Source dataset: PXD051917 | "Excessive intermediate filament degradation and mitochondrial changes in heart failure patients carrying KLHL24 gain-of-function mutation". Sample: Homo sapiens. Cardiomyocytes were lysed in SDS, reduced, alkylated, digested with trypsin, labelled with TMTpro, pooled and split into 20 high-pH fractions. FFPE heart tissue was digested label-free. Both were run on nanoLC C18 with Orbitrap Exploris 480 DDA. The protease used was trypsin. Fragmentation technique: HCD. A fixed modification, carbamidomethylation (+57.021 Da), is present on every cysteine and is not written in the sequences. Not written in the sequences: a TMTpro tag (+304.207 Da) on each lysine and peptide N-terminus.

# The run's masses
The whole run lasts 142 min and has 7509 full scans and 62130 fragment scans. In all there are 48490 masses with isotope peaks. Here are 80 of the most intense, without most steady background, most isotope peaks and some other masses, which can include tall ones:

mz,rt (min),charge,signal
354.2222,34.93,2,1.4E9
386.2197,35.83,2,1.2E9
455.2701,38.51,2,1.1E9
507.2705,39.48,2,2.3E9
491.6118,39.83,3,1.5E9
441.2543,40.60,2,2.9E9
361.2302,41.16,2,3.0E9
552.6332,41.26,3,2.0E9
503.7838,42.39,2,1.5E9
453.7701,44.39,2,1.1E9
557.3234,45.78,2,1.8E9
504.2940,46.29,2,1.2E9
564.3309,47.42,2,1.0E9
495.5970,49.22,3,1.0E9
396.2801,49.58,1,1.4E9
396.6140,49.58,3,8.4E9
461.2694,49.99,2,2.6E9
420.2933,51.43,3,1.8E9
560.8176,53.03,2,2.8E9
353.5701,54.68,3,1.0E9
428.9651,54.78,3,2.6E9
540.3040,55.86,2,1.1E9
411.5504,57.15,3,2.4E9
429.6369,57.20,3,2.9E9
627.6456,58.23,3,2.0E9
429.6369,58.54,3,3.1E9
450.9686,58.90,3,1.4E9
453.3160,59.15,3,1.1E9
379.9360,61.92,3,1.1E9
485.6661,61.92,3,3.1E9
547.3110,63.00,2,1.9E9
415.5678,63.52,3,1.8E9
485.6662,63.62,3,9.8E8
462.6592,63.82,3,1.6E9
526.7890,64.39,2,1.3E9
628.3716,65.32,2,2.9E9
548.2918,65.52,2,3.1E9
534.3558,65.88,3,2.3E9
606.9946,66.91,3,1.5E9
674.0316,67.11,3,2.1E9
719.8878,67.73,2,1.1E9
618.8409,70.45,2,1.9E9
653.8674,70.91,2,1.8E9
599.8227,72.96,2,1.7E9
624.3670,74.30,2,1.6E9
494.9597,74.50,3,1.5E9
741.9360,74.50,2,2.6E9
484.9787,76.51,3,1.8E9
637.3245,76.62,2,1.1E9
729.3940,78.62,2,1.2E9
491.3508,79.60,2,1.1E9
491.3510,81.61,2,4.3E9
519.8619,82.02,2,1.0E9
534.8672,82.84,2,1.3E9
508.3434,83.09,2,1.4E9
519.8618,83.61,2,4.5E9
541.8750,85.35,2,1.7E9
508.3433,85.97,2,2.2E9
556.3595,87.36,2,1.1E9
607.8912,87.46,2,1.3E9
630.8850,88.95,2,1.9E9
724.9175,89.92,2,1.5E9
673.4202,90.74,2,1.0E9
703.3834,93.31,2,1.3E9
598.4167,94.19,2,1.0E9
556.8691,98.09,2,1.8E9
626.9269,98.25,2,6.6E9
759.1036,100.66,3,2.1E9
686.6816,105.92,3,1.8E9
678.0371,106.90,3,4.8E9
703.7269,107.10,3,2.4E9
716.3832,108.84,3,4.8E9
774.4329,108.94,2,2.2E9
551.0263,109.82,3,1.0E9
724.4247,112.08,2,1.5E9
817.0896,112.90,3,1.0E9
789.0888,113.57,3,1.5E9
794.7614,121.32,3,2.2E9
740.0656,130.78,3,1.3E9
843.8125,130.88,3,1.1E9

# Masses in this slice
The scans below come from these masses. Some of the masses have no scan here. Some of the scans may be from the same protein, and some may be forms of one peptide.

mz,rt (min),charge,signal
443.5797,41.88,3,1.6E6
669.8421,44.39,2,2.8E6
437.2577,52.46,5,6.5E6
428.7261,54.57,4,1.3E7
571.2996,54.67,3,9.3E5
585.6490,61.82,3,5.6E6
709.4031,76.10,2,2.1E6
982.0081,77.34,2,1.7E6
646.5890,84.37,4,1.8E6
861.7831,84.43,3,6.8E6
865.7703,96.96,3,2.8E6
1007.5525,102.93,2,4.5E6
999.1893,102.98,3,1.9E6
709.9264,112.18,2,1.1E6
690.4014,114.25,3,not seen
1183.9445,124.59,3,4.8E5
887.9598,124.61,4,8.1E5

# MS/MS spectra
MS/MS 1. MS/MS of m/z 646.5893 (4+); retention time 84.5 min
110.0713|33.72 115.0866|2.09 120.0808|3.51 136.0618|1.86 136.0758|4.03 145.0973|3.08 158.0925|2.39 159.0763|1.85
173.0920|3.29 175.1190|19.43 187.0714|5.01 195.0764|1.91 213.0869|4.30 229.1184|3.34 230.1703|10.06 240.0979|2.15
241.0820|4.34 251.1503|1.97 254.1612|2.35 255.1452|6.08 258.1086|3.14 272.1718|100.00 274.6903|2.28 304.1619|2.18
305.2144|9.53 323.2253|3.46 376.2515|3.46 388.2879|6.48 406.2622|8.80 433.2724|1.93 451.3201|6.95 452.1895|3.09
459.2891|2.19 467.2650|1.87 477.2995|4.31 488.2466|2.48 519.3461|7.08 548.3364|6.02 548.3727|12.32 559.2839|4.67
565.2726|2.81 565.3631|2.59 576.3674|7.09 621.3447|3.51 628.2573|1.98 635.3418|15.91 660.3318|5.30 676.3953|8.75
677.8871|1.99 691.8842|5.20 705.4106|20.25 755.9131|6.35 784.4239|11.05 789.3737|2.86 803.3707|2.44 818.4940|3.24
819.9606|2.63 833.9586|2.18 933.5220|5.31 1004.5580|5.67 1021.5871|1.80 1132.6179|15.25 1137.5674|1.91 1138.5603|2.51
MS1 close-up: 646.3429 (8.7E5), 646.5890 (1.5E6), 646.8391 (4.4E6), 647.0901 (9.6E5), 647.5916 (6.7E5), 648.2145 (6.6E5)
Likeliest peptide: TLGEIDAQHIQGVQETATDPR
Estimated probability: 99%
Competing matches: none found
Protein: Isoform 3 of Hyccin (HYCC1, Q9BYI3-3)
Annotated peaks: y2+ 272.17, imm. H 110.07, b4+ 705.41, y1+ 175.12, b9++ 635.34, b8+ 1132.62, a3+ 548.37, b12++ 784.42, whole tag 305.21, b1+ 406.26, b3+ 576.37, b2+ 519.35, b11++ 755.91, y2-NH3+ 255.15, b7+ 1004.56, b6+ 933.52, y6+ 660.33, b10++ 691.88, internal GE 187.07, y5+ 559.28, internal DP 213.09, internal ID 229.12, internal TA 173.09, b5+ 818.49, internal QE 258.11, internal DAQH 452.19, internal TA-CO 145.10, y7+ 789.37, y4+ 488.25, y1-NH3+ 158.09, y2-H2O+ 254.16, b13++ 833.96, internal QE-H2O 240.10, internal HI 251.15, internal GE-CO 159.08

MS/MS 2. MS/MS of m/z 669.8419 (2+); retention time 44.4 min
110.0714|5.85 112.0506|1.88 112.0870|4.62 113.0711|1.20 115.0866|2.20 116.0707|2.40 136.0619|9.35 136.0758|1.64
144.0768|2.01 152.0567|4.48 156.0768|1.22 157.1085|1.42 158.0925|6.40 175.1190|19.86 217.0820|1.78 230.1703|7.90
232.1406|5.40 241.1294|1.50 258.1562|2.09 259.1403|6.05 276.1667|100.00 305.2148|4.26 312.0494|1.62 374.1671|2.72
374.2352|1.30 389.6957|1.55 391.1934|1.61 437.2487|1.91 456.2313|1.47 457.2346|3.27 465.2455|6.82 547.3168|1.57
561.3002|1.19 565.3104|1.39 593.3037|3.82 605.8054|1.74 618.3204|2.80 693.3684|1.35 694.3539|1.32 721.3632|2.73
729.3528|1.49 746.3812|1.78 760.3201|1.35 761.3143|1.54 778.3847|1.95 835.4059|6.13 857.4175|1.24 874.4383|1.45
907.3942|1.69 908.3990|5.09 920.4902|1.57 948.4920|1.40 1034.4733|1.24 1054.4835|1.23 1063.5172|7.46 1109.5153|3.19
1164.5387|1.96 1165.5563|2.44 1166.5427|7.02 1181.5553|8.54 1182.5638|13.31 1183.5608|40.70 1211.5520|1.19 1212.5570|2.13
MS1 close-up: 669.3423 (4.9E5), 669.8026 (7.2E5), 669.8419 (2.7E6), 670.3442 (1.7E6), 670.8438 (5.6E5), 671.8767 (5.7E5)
Likeliest peptide: CQQGGIDTR
Estimated probability: 99%
Competing matches: none found
Protein: Cullin-7 (CUL7, Q14999) (or a close relative)
Annotated peaks: y2+ 276.17, y1+ 175.12, b7+ 1063.52, b1+ 465.25, y1-NH3+ 158.09, b5+ 835.41, y2-NH3+ 259.14, imm. R-NH3 112.09, whole tag 305.21, b2+ 593.30, y6+ 618.32, b3+ 721.36, y3-NH3+ 374.17, y2-H2O+ 258.16, b4+ 778.38, a1+ 437.25, y7+ 746.38, internal DT 217.08, y3+ 391.19, a6+ 920.49, y7-NH3+ 729.35, y8+ 874.44, y1-H2O+ 157.11, b6+ 948.49, a2+ 565.31, a3+ 693.37, y8-NH3+ 857.42, y5+ 561.30

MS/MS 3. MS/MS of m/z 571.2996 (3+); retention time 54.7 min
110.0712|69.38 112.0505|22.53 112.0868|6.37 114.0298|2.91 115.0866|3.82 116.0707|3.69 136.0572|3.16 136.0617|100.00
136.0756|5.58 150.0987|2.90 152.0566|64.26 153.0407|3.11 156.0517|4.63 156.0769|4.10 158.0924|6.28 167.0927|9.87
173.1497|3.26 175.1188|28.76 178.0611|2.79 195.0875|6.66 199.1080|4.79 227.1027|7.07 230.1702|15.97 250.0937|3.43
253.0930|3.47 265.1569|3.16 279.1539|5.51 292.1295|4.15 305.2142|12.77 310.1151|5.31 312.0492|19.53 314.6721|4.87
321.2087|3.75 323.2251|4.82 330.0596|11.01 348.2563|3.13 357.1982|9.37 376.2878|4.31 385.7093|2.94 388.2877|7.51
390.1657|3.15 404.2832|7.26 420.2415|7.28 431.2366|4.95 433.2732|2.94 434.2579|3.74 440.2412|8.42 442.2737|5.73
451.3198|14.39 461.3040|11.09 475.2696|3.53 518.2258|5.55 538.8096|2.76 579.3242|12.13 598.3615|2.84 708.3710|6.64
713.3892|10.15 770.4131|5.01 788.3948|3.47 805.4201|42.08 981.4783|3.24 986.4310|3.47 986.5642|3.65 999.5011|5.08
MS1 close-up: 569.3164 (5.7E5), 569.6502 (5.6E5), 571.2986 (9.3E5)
Likeliest peptide: VGHDGHPEYQIR
Estimated probability: 99%
Competing matches: none found
Protein: Cullin-7 (CUL7, Q14999)
Annotated peaks: imm. H 110.07, y6+ 805.42, y1+ 175.12, whole tag 305.21, y4+ 579.32, b2+ 461.30, b4+ 713.39, b4++ 357.20, b1+ 404.28, y5+ 708.37, imm. R-NH3 112.09, y1-NH3+ 158.09, imm. Y 136.08, internal PEYQ 518.23, internal GHD 310.12, y8+ 999.50, b5+ 770.41, a1+ 376.29, y6-NH3+ 788.39, internal PEY 390.17, b5++ 385.71, b3+ 598.36

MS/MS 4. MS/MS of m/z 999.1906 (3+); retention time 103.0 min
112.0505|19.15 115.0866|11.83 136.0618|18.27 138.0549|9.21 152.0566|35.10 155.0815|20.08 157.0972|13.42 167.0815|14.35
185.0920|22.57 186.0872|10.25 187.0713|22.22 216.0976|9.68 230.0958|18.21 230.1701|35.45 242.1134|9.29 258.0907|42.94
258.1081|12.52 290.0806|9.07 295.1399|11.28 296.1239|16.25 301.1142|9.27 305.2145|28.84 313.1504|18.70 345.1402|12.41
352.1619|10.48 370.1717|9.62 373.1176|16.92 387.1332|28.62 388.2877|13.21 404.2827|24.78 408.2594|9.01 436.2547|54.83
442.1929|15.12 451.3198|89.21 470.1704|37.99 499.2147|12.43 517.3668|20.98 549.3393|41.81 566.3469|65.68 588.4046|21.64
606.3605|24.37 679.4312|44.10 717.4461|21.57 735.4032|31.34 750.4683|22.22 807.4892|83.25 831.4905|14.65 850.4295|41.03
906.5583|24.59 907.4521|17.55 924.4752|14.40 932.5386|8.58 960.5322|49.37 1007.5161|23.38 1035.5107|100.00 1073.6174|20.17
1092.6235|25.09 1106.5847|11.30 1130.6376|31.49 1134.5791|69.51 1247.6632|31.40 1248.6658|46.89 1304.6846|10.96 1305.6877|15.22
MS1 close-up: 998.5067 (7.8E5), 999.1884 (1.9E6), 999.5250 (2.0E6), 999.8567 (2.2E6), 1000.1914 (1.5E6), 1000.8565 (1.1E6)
Likeliest peptide: MLGEDGQVIGPSQESAGEVGALDK
Estimated probability: 99%
Competing matches: none found
Protein: Cullin-7 (CUL7, Q14999)
Annotated peaks: b7+ 1035.51, y1+ 451.32, y5+ 807.49, b8+ 1134.58, y2+ 566.35, b1+ 436.25, b9+ M+1 1248.67, y3+ 679.43, b2+ 549.34, b5+ 850.43, b9+ 1247.66, b4+ 735.40, whole tag 305.21, y8+ 1092.62, y6+ 906.56, b3+ 606.36, a7+ 1007.52, internal PS 185.09, internal GE 187.07, y4+ 750.47, internal GP 155.08, internal PSQ 313.15, b6+ 907.45, b10+ M+1 1305.69, internal PSQE 442.19, internal PS-H2O 167.08, internal VG 157.10, internal QE 258.11, internal SQE 345.14, a8+ 1106.58, internal PSQ-H2O 295.14, b10+ 1304.68, internal GQ 186.09, internal SQ 216.10, internal GPSQ 370.17, internal GPS 242.11, internal DGQ 301.11, a1+ 408.26

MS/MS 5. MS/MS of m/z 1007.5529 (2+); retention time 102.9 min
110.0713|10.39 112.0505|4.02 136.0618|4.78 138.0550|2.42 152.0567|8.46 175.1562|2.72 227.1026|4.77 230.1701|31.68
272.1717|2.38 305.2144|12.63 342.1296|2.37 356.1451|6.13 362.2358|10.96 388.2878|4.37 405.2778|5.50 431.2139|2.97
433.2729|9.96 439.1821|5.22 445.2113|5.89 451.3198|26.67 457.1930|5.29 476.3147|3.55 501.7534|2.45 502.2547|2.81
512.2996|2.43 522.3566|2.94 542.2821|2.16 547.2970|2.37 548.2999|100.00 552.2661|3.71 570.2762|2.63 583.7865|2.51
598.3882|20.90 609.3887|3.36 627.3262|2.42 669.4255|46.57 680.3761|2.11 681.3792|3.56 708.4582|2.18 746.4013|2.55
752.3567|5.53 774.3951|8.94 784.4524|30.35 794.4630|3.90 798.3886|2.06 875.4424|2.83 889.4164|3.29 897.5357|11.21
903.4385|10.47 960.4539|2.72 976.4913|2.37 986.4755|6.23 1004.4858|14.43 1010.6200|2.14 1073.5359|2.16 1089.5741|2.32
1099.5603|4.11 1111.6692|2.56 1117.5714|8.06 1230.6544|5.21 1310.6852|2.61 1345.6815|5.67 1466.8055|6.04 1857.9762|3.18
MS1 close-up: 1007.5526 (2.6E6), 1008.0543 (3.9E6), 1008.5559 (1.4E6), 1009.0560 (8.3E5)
Likeliest peptide: unknown

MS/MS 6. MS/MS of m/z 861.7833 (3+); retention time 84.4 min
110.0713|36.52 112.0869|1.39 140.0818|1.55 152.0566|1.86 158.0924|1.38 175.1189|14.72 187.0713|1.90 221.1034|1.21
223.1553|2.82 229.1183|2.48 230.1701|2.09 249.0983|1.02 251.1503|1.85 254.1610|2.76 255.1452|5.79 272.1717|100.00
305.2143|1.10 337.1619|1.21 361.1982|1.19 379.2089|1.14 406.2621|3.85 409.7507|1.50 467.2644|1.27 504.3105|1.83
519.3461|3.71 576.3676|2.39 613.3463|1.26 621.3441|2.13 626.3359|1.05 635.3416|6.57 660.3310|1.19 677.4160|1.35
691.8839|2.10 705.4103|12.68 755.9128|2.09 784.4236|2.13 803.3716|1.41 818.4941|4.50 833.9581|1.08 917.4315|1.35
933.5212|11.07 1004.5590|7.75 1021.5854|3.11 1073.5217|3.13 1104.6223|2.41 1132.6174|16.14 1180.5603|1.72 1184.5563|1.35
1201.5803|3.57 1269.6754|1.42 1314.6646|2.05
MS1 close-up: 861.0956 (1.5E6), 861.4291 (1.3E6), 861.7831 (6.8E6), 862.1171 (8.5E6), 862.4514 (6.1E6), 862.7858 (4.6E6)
The same neutral mass as scan 1, at another charge and at about the same time. Recurring here: that scan's b9++, b10++, b11++, b12++, b13++, y1+, y2+ and y6+.
Likeliest peptide: TLGEIDAQHIQGVQETATDPR
Estimated probability: 99%
Competing matches: none found
Protein: Isoform 3 of Hyccin (HYCC1, Q9BYI3-3)
Annotated peaks: y2+ 272.17, imm. H 110.07, b8+ 1132.62, y1+ 175.12, b4+ 705.41, b6+ 933.52, b7+ 1004.56, b9++ 635.34, y2-NH3+ 255.15, b5+ 818.49, b1+ 406.26, b2+ 519.35, y11+ 1201.58, y10+ 1073.52, internal HI-CO 223.16, y2-H2O+ 254.16, internal ID 229.12, a8+ 1104.62, b3+ 576.37, b12++ 784.42, b10++ 691.88, b11++ 755.91, y12+ 1314.66, internal GE 187.07, internal HI 251.15, b9+ 1269.68, imm. R-NH3 112.09, y1-NH3+ 158.09, a4+ 677.42, y11-NH3+ 1184.56, y8+ 917.43, internal AQH 337.16, y6+ 660.33, internal QHI 379.21, whole tag 305.21, b13++ 833.96, b9-H2O++ 626.34

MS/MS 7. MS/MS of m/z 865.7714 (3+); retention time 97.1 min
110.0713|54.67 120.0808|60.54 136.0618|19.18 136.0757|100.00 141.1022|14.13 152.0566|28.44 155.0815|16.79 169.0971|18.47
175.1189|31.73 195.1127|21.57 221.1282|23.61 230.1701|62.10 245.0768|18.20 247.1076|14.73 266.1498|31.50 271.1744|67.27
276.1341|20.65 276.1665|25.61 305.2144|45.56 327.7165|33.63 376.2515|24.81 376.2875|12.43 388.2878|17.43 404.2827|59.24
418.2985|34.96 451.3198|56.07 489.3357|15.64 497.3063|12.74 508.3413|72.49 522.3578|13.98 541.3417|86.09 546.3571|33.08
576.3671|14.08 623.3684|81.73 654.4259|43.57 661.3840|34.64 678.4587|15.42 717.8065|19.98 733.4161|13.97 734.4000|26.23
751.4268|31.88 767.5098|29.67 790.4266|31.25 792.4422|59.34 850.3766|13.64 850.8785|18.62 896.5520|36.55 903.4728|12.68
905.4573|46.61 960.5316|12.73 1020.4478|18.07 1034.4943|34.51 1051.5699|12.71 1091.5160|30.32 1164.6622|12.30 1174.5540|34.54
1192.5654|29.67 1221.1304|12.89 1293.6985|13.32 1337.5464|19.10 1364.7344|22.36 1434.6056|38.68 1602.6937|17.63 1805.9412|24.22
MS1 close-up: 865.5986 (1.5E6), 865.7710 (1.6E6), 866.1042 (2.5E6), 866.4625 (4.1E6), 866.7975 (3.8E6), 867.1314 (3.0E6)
Likeliest peptide: VHLLEPPAPGMEDEEELETR
Estimated probability: 98%
Competing matches: none found
Protein: BLOC-2 complex member HPS6 (HPS6, Q86YV9)
Annotated peaks: b2+ 541.34, b2++ 271.17, b1+ 404.28, imm. H 110.07, whole tag 305.21, b3+ 654.43, y12+ 1434.61, b5+ 896.55, b3++ 327.72, y1+ 175.12, internal PPA 266.15, b4+ 767.51, y2+ 276.17, y12++ 717.81, y11+ 1337.55, y15++ M+1 850.88, y8+ 1020.45, y14+ 1602.69, y15++ 850.38, b6++ 497.31, a1+ 376.29

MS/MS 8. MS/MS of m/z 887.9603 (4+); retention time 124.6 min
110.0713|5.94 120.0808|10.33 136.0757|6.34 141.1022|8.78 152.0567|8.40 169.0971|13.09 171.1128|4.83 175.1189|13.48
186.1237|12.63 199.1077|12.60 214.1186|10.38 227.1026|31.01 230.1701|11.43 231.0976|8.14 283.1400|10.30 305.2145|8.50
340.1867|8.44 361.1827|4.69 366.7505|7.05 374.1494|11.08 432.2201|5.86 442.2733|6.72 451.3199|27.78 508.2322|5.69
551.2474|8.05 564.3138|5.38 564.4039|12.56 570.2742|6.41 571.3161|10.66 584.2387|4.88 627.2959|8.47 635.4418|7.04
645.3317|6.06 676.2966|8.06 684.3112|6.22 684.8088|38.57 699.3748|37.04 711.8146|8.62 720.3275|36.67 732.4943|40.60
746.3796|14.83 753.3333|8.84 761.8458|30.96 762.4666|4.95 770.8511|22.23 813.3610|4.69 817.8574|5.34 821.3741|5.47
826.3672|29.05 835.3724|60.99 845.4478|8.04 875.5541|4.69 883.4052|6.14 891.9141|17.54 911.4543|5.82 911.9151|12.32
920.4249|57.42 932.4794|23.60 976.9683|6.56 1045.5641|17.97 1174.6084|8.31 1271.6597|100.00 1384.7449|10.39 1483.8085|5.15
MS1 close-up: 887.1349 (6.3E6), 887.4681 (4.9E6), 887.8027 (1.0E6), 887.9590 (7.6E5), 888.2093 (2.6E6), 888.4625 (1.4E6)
Likeliest peptide: HEQPDNNNDATELGILVIPEISVTNVAGER
Estimated probability: 99%
Competing matches: none found
Protein: Isoform 3 of Hyccin (HYCC1, Q9BYI3-3)
Annotated peaks: y12+ 1271.66, b12++ 835.37, b14++ 920.42, b9++ 684.81, b3+ 699.37, b10++ 720.33, internal PE 227.10, b11-H2O++ 761.85, b12-H2O++ 826.37, y9+ 932.48, b11++ 770.85, y10+ 1045.56, b13++ 891.91, y7+ 746.38, y1+ 175.12, internal NV-CO 186.12, internal PE-CO 199.11, b14-NH3++ 911.92, b2+ 571.32, y13+ 1384.74, internal NV 214.12, b10-NH3++ 711.81, whole tag 305.21, b8++ 627.30, internal IPE 340.19, y11+ 1174.61, internal TE 231.10, b9-NH3++ 676.30, y8+ 845.45, b1+ 442.27, b15++ 976.97, b7++ 570.27, b13-NH3++ 883.41, y6+ 645.33, imm. H 110.07, y4+ 432.22, b5+ 911.45, y14+ 1483.81, internal LG 171.11, y3+ 361.18

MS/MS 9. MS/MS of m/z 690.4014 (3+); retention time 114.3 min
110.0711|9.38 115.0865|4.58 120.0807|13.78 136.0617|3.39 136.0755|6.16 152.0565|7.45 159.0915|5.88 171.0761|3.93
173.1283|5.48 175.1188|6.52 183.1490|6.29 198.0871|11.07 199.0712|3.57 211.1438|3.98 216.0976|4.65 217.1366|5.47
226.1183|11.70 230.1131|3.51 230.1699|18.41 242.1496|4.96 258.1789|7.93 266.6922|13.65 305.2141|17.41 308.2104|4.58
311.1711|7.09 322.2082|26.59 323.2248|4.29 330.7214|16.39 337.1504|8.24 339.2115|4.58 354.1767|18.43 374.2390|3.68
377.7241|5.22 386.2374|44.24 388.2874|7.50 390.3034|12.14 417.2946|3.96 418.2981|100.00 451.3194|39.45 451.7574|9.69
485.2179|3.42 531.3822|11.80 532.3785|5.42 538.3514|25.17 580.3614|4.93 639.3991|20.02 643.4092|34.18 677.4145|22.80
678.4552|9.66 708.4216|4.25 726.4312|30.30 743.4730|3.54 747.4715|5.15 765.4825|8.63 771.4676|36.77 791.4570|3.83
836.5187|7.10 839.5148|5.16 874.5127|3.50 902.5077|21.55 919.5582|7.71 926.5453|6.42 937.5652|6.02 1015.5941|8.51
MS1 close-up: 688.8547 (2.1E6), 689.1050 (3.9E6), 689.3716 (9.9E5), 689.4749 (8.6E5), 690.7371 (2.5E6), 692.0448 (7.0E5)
Likeliest peptide: LPQQMLQSLSTSK
Estimated probability: 99%
Competing matches: none found
Protein: Cullin-7 (CUL7, Q14999)
Annotated peaks: b1+ 418.30, y1+ 451.32, b4+ 771.47, b3+ 643.41, y4+ 726.43, y2+ 538.35, b5+ 902.51, y3+ 639.40, internal PQQ 354.18, whole tag 305.21, a1+ 390.30, internal PQ 226.12, internal QS-H2O 198.09, b6+ 1015.59, y6+ 926.55, y5+ 839.51, internal LQ 242.15, internal QS 216.10, y4-H2O+ 708.42, a4+ 743.47, a5+ 874.51, internal PQQM 485.22

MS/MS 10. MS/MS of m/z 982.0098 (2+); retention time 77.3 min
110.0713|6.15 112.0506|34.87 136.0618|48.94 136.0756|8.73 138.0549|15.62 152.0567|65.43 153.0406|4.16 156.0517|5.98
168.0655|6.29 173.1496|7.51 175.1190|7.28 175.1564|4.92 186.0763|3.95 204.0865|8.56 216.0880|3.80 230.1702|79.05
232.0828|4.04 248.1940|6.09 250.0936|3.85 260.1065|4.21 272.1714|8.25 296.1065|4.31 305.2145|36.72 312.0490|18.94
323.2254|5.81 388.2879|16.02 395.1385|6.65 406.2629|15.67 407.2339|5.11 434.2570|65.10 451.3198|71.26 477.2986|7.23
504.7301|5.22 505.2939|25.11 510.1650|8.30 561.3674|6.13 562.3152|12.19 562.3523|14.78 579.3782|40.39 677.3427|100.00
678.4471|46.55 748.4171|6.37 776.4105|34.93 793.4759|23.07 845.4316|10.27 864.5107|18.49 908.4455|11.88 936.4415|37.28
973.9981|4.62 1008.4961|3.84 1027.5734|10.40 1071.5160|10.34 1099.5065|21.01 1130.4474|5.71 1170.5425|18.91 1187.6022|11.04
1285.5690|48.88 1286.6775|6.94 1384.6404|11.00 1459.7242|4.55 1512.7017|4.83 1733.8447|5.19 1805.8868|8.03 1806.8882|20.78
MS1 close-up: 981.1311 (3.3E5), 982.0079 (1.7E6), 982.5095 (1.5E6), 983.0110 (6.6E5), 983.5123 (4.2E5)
Likeliest peptide: EAGDVCYADVQK
Estimated probability: 99%
Competing matches: none found
Protein: Serine/arginine-rich splicing factor 9 (SRSF9, Q13242)
Annotated peaks: b4+ 677.34, y1+ 451.32, b1+ 434.26, b9+ 1285.57, y3+ 678.45, y2+ 579.38, b6+ 936.44, whole tag 305.21, b5+ 776.41, b2+ 505.29, y4+ 793.48, b7+ 1099.51, b8+ 1170.54, y5+ 864.51, a1+ 406.26, y2-NH3+ 562.35, b3+ 562.32, a6+ 908.45, y7+ 1187.60, b10+ 1384.64, y6+ 1027.57, a7+ 1071.52, imm. Y 136.08, internal CYAD 510.17, a2+ 477.30, y8+ 1286.68, internal CYA 395.14, a5+ 748.42, y2-H2O+ 561.37, b11+ 1512.70, internal VC 260.11

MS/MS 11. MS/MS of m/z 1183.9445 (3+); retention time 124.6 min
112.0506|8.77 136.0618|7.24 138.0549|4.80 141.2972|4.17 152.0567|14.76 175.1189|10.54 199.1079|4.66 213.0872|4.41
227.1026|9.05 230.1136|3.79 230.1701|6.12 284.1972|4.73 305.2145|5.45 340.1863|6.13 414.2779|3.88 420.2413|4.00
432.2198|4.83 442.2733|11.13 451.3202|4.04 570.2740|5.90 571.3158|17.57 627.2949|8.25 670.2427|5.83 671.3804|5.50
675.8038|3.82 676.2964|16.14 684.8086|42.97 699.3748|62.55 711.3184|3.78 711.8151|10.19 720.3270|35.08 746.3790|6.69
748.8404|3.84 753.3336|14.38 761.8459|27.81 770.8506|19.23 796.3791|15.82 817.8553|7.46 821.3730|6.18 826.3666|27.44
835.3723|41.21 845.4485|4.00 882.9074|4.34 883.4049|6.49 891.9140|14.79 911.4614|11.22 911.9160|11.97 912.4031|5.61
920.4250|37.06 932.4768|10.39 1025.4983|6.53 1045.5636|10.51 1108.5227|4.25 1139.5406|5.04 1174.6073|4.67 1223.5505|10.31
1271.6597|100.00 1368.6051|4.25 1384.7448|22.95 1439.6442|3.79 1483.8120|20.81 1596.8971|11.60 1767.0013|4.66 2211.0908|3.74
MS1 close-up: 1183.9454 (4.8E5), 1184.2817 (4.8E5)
Likeliest peptide: HEQPDNNNDATELGILVIPEISVTNVAGER at M+1
Estimated probability: 99%
Competing matches: none found
Protein: Isoform 3 of Hyccin (HYCC1, Q9BYI3-3)
Annotated peaks: y12+ 1271.66, b3+ 699.37, b9++ 684.81, b12++ 835.37, b14++ 920.43, b10++ 720.33, b11-H2O++ 761.85, b12-H2O++ 826.37, y13+ 1384.74, y14+ 1483.81, b11++ 770.85, b2+ 571.32, b9-NH3++ 676.30, b13++ 891.91, b14-NH3++ 911.92, y15+ 1596.90, b5+ 911.46, b1+ 442.27, y1+ 175.12, y10+ 1045.56, y9+ 932.48, b10-NH3++ 711.82, internal PE 227.10, b8++ 627.29, y7+ 746.38, b6+ 1025.50, b13-NH3++ 883.40, internal IPE 340.19, b7++ 570.27, internal PDNNND 670.24, a3+ 671.38, whole tag 305.21, b7+ 1139.54, y4+ 432.22, internal LGI 284.20, y11+ 1174.61, y17+ 1767.00, internal PE-CO 199.11, internal PD 213.09, b13-H2O++ 882.91, b9+ 1368.61, y8+ 845.45, a1+ 414.28, b9-H2O++ 675.80, b10+ 1439.64, b10-H2O++ 711.32

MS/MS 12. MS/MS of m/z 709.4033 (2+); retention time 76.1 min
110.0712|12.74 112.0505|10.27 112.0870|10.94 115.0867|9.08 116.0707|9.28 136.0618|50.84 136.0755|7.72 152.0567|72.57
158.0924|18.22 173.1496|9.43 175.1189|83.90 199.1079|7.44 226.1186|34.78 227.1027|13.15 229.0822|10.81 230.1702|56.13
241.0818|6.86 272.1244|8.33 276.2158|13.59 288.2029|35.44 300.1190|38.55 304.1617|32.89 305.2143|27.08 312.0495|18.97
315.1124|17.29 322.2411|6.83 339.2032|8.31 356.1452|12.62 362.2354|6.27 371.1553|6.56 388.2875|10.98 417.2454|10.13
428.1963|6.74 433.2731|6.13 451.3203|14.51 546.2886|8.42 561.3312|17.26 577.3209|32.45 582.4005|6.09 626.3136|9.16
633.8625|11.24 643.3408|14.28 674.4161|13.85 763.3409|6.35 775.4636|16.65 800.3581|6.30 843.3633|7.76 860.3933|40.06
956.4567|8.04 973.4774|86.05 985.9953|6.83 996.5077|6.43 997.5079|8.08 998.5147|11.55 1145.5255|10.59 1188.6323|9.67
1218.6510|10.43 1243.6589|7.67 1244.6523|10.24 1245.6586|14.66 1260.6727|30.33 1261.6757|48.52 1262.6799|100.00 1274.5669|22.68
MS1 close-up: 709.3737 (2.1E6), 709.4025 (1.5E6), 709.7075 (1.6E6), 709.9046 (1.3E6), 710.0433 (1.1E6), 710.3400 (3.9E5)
Likeliest peptide: GAQLTPEELR
Estimated probability: 99%
Competing matches: none found
Protein: BLOC-2 complex member HPS6 (HPS6, Q86YV9)
Annotated peaks: y1+ 175.12, y2+ 288.20, whole tag 305.21, y1-NH3+ 158.09, b3+ 561.33, b5+ 775.46, y5+ 643.34, b4+ 674.42, imm. R-NH3 112.09, y3+ 417.25, y5-NH3+ 626.31, y4+ 546.29, b1+ 362.24, b2+ 433.27
Looks chimeric with: KDEGDLPGCLEER/3 at m/z 709.37, with y2+ 304.16, y6+ 763.34, y7+ 860.39, y8+ 973.48, y10+ 1145.53, y11+ 1274.57

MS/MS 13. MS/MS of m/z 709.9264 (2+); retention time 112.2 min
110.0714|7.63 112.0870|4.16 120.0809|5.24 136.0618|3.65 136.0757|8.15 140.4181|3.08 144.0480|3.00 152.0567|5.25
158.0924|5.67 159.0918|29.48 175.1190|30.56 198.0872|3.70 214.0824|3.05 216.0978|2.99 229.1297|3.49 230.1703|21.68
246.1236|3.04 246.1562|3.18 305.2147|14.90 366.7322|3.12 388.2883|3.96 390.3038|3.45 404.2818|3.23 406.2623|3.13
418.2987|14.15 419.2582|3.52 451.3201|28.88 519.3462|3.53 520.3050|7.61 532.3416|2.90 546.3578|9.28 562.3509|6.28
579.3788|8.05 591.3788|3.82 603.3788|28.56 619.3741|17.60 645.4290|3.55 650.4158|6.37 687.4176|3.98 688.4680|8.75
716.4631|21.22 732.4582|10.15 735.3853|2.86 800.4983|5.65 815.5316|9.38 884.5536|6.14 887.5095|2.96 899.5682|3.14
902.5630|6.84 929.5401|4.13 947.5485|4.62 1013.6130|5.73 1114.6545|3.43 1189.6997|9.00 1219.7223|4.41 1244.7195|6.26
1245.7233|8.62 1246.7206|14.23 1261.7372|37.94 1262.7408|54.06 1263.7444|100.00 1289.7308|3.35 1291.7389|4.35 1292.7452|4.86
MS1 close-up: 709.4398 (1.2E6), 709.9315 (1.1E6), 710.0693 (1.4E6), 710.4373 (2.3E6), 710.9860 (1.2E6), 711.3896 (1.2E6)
Likeliest peptide: NLLNCLIVR
Estimated probability: 60%
Competing matches: none found
Protein: Cullin-7 (CUL7, Q14999), if the peptide is right
Annotated peaks: y1+ 175.12, whole tag 305.21, b8+ M+1 1245.72, b8+ 1244.72, y1-NH3+ 158.09, imm. R-NH3 112.09, b3+ 645.43, b1+ 419.26, y7+ 887.51, b2+ 532.34
Looks chimeric with: TNVIQSLLAR/2 at m/z 709.94, with y2+ 246.16, b2+ 520.31, b3+ 619.37, y6+ 687.42, b4+ 732.46, y7+ 800.50, y8+ 899.57, b6+ 947.55, y9+ 1013.61

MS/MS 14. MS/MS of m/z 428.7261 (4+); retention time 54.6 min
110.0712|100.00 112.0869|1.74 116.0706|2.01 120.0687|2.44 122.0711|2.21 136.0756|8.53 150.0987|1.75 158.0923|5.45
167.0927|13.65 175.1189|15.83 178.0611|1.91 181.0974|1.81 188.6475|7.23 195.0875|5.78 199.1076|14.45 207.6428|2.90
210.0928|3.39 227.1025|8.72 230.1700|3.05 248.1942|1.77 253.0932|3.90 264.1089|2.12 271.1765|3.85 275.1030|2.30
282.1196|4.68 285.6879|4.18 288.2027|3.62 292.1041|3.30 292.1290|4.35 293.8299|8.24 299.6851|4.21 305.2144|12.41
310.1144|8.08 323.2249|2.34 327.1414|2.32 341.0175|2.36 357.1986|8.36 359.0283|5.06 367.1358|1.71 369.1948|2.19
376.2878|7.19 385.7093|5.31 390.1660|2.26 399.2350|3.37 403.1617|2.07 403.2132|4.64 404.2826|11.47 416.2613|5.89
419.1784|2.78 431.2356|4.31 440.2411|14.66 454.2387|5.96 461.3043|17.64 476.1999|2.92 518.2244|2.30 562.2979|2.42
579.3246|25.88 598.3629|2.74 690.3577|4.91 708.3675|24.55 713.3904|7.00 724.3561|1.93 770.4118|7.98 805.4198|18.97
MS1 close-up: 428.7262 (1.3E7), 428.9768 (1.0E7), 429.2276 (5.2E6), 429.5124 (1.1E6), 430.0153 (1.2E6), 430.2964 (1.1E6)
Same neutral mass as scan 3, at another charge and at about the same time. The peaks in common include that scan's b4+, b4++, b5+, b5++, y1+, y4+, y5+ and y6+.
Likeliest peptide: VGHDGHPEYQIR
Estimated probability: 99%
Competing matches: none found
Protein: Cullin-7 (CUL7, Q14999)
Annotated peaks: imm. H 110.07, y4+ 579.32, y5+ 708.37, y6+ 805.42, b2+ 461.30, y1+ 175.12, internal PE-CO 199.11, internal GH-CO 167.09, whole tag 305.21, b1+ 404.28, internal PE 227.10, imm. Y 136.08, b4++ 357.20, internal GHD 310.11, b5+ 770.41, a1+ 376.29, b4+ 713.39, b6++ 454.24, y3+ 416.26, internal GH 195.09, y1-NH3+ 158.09, b5++ 385.71, y5-H2O+ 690.36, y6++ 403.21, internal YQ 292.13, b3++ 299.69, internal HD 253.09, y2-NH3+ 271.18, y2+ 288.20, y3-NH3+ 399.24, b3+ 598.36, y4-NH3+ 562.30, internal PEYQ 518.22, internal PEY 390.17, imm. R-NH3 112.09, internal GHDG 367.14

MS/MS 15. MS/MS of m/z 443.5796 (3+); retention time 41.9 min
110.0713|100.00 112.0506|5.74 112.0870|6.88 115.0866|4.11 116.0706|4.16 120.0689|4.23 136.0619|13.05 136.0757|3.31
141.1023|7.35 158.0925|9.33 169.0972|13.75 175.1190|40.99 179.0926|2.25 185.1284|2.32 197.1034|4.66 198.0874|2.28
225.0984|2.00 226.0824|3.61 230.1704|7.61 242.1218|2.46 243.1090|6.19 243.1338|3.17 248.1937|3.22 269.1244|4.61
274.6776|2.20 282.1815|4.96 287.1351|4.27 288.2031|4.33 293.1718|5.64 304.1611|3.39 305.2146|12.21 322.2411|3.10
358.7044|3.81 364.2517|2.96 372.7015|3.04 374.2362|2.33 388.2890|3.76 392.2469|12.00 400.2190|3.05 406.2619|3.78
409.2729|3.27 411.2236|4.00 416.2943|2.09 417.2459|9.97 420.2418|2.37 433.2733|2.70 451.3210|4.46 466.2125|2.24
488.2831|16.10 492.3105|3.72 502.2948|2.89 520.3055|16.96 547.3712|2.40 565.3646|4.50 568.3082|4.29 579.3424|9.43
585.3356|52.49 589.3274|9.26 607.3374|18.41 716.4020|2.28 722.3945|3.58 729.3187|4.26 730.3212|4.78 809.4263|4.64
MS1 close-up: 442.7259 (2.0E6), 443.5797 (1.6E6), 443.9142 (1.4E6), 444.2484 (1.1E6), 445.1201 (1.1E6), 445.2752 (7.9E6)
Likeliest peptide: SQSHPALER
Estimated probability: 99%
Competing matches: none found
Protein: Cullin-7 (CUL7, Q14999)
Annotated peaks: imm. H 110.07, y5+ 585.34, y1+ 175.12, b3+ 607.34, b2+ 520.31, y4+ 488.28, internal PA 169.10, whole tag 305.21, b1+ 392.25, y3+ 417.25, a3+ 579.34, y1-NH3+ 158.09, b3-H2O+ 589.33, internal PA-CO 141.10, imm. R-NH3 112.09, y5++ 293.17, internal PAL 282.18, internal SH-CO 197.10, y7+ 809.43, y5-NH3+ 568.31, y2-NH3+ 287.14, internal PALE 411.22, a2+ 492.31, y6+ 722.39, y2+ 304.16, internal LE 243.13, y3-NH3+ 400.22, b4++ 372.70, a1+ 364.25, b2-H2O+ 502.29, internal AL 185.13, internal SH 225.10

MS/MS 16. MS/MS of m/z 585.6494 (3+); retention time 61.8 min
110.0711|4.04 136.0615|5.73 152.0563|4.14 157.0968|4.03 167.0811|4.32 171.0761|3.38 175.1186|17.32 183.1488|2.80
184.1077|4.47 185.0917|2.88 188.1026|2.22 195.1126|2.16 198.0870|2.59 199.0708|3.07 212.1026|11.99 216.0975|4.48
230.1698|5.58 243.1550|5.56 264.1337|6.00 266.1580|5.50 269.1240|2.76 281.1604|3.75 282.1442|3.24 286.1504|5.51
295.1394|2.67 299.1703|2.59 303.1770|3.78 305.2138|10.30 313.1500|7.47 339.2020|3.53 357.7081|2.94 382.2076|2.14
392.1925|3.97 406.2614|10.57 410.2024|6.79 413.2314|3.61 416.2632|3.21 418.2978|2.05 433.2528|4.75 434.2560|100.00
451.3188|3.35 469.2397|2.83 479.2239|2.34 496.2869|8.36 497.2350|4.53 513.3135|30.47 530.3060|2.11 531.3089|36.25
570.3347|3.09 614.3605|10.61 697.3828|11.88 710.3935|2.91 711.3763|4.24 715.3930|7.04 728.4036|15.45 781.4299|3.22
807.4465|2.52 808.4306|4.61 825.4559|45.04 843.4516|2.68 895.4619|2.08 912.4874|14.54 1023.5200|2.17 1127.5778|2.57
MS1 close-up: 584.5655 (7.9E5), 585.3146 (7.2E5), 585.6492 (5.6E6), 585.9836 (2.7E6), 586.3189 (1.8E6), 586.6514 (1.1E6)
Likeliest peptide: EPPSQSPNTPLQR
Estimated probability: 99%
Competing matches: none found
Protein: Cullin-7 (CUL7, Q14999)
Annotated peaks: b1+ 434.26, y7+ 825.46, b2+ 531.31, y4+ 513.31, y1+ 175.12, y6+ 728.40, y8+ 912.49, internal PN 212.10, b4-H2O+ 697.38, y5+ 614.36, a1+ 406.26, whole tag 305.21, y4-NH3+ 496.29, internal PSQ 313.15, b4+ 715.39, internal PPSQ 410.20, internal PPS-H2O 264.13, y2-NH3+ 286.15, y7-NH3+ 808.43, internal PPSQS 497.24, internal SQ 216.10, internal PN-CO 184.11, internal PS-H2O 167.08, y6-NH3+ 711.38, internal PS-CO 157.10, y2+ 303.18, y7++ 413.23, internal PLQ 339.20, internal PPS 282.14, y3+ 416.26, y6-H2O+ 710.39, internal PS 185.09, b5+ 843.45, internal PSQ-H2O 295.14, y5-NH3++ 299.17, internal SQ-H2O 198.09, y10+ 1127.58, y7-H2O+ 807.45, internal SQ-CO 188.10, y9-NH3+ 1023.52, internal PP 195.11, y8-NH3+ 895.46

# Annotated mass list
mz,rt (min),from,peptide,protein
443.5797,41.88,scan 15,SQSHPALER,CUL7
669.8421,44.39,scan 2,CQQGGIDTR,CUL7 (or a close relative)
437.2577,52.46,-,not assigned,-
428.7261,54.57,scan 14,VGHDGHPEYQIR,CUL7
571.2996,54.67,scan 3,VGHDGHPEYQIR,CUL7
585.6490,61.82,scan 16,EPPSQSPNTPLQR,CUL7
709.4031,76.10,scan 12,GAQLTPEELR,HPS6
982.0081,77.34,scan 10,EAGDVCYADVQK,SRSF9
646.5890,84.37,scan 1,TLGEIDAQHIQGVQETATDPR,HYCC1
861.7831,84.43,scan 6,TLGEIDAQHIQGVQETATDPR,HYCC1
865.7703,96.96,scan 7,VHLLEPPAPGMEDEEELETR,HPS6
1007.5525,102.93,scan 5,not assigned,-
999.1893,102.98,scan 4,MLGEDGQVIGPSQESAGEVGALDK,CUL7
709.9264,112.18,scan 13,NLLNCLIVR (uncertain),"CUL7, if the peptide is right"
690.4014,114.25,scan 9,LPQQMLQSLSTSK,CUL7
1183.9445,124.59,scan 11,HEQPDNNNDATELGILVIPEISVTNVAGER at M+1,HYCC1
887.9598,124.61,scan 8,HEQPDNNNDATELGILVIPEISVTNVAGER,HYCC1

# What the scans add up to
- Scans 1, 6, 8 and 11: 2 peptides of Isoform 3 of Hyccin (HYCC1, Q9BYI3-3). These scans cover residues 330-359 and 368-388 of its 419 residues.
- Scans 2, 3, 4, 9, 14, 15 and 16: 6 peptides of Cullin-7 (CUL7, Q14999). These scans cover residues 30-41, 81-104, 611-623, 952-960, 1300-1312 and 1432-1440 of its 1698 residues. 1 of the peptides could also come from a close relative. Scan 13 may belong here too.
- Scans 7 and 12: 2 peptides of BLOC-2 complex member HPS6 (HPS6, Q86YV9). These scans cover residues 353-372 and 418-427 of its 775 residues.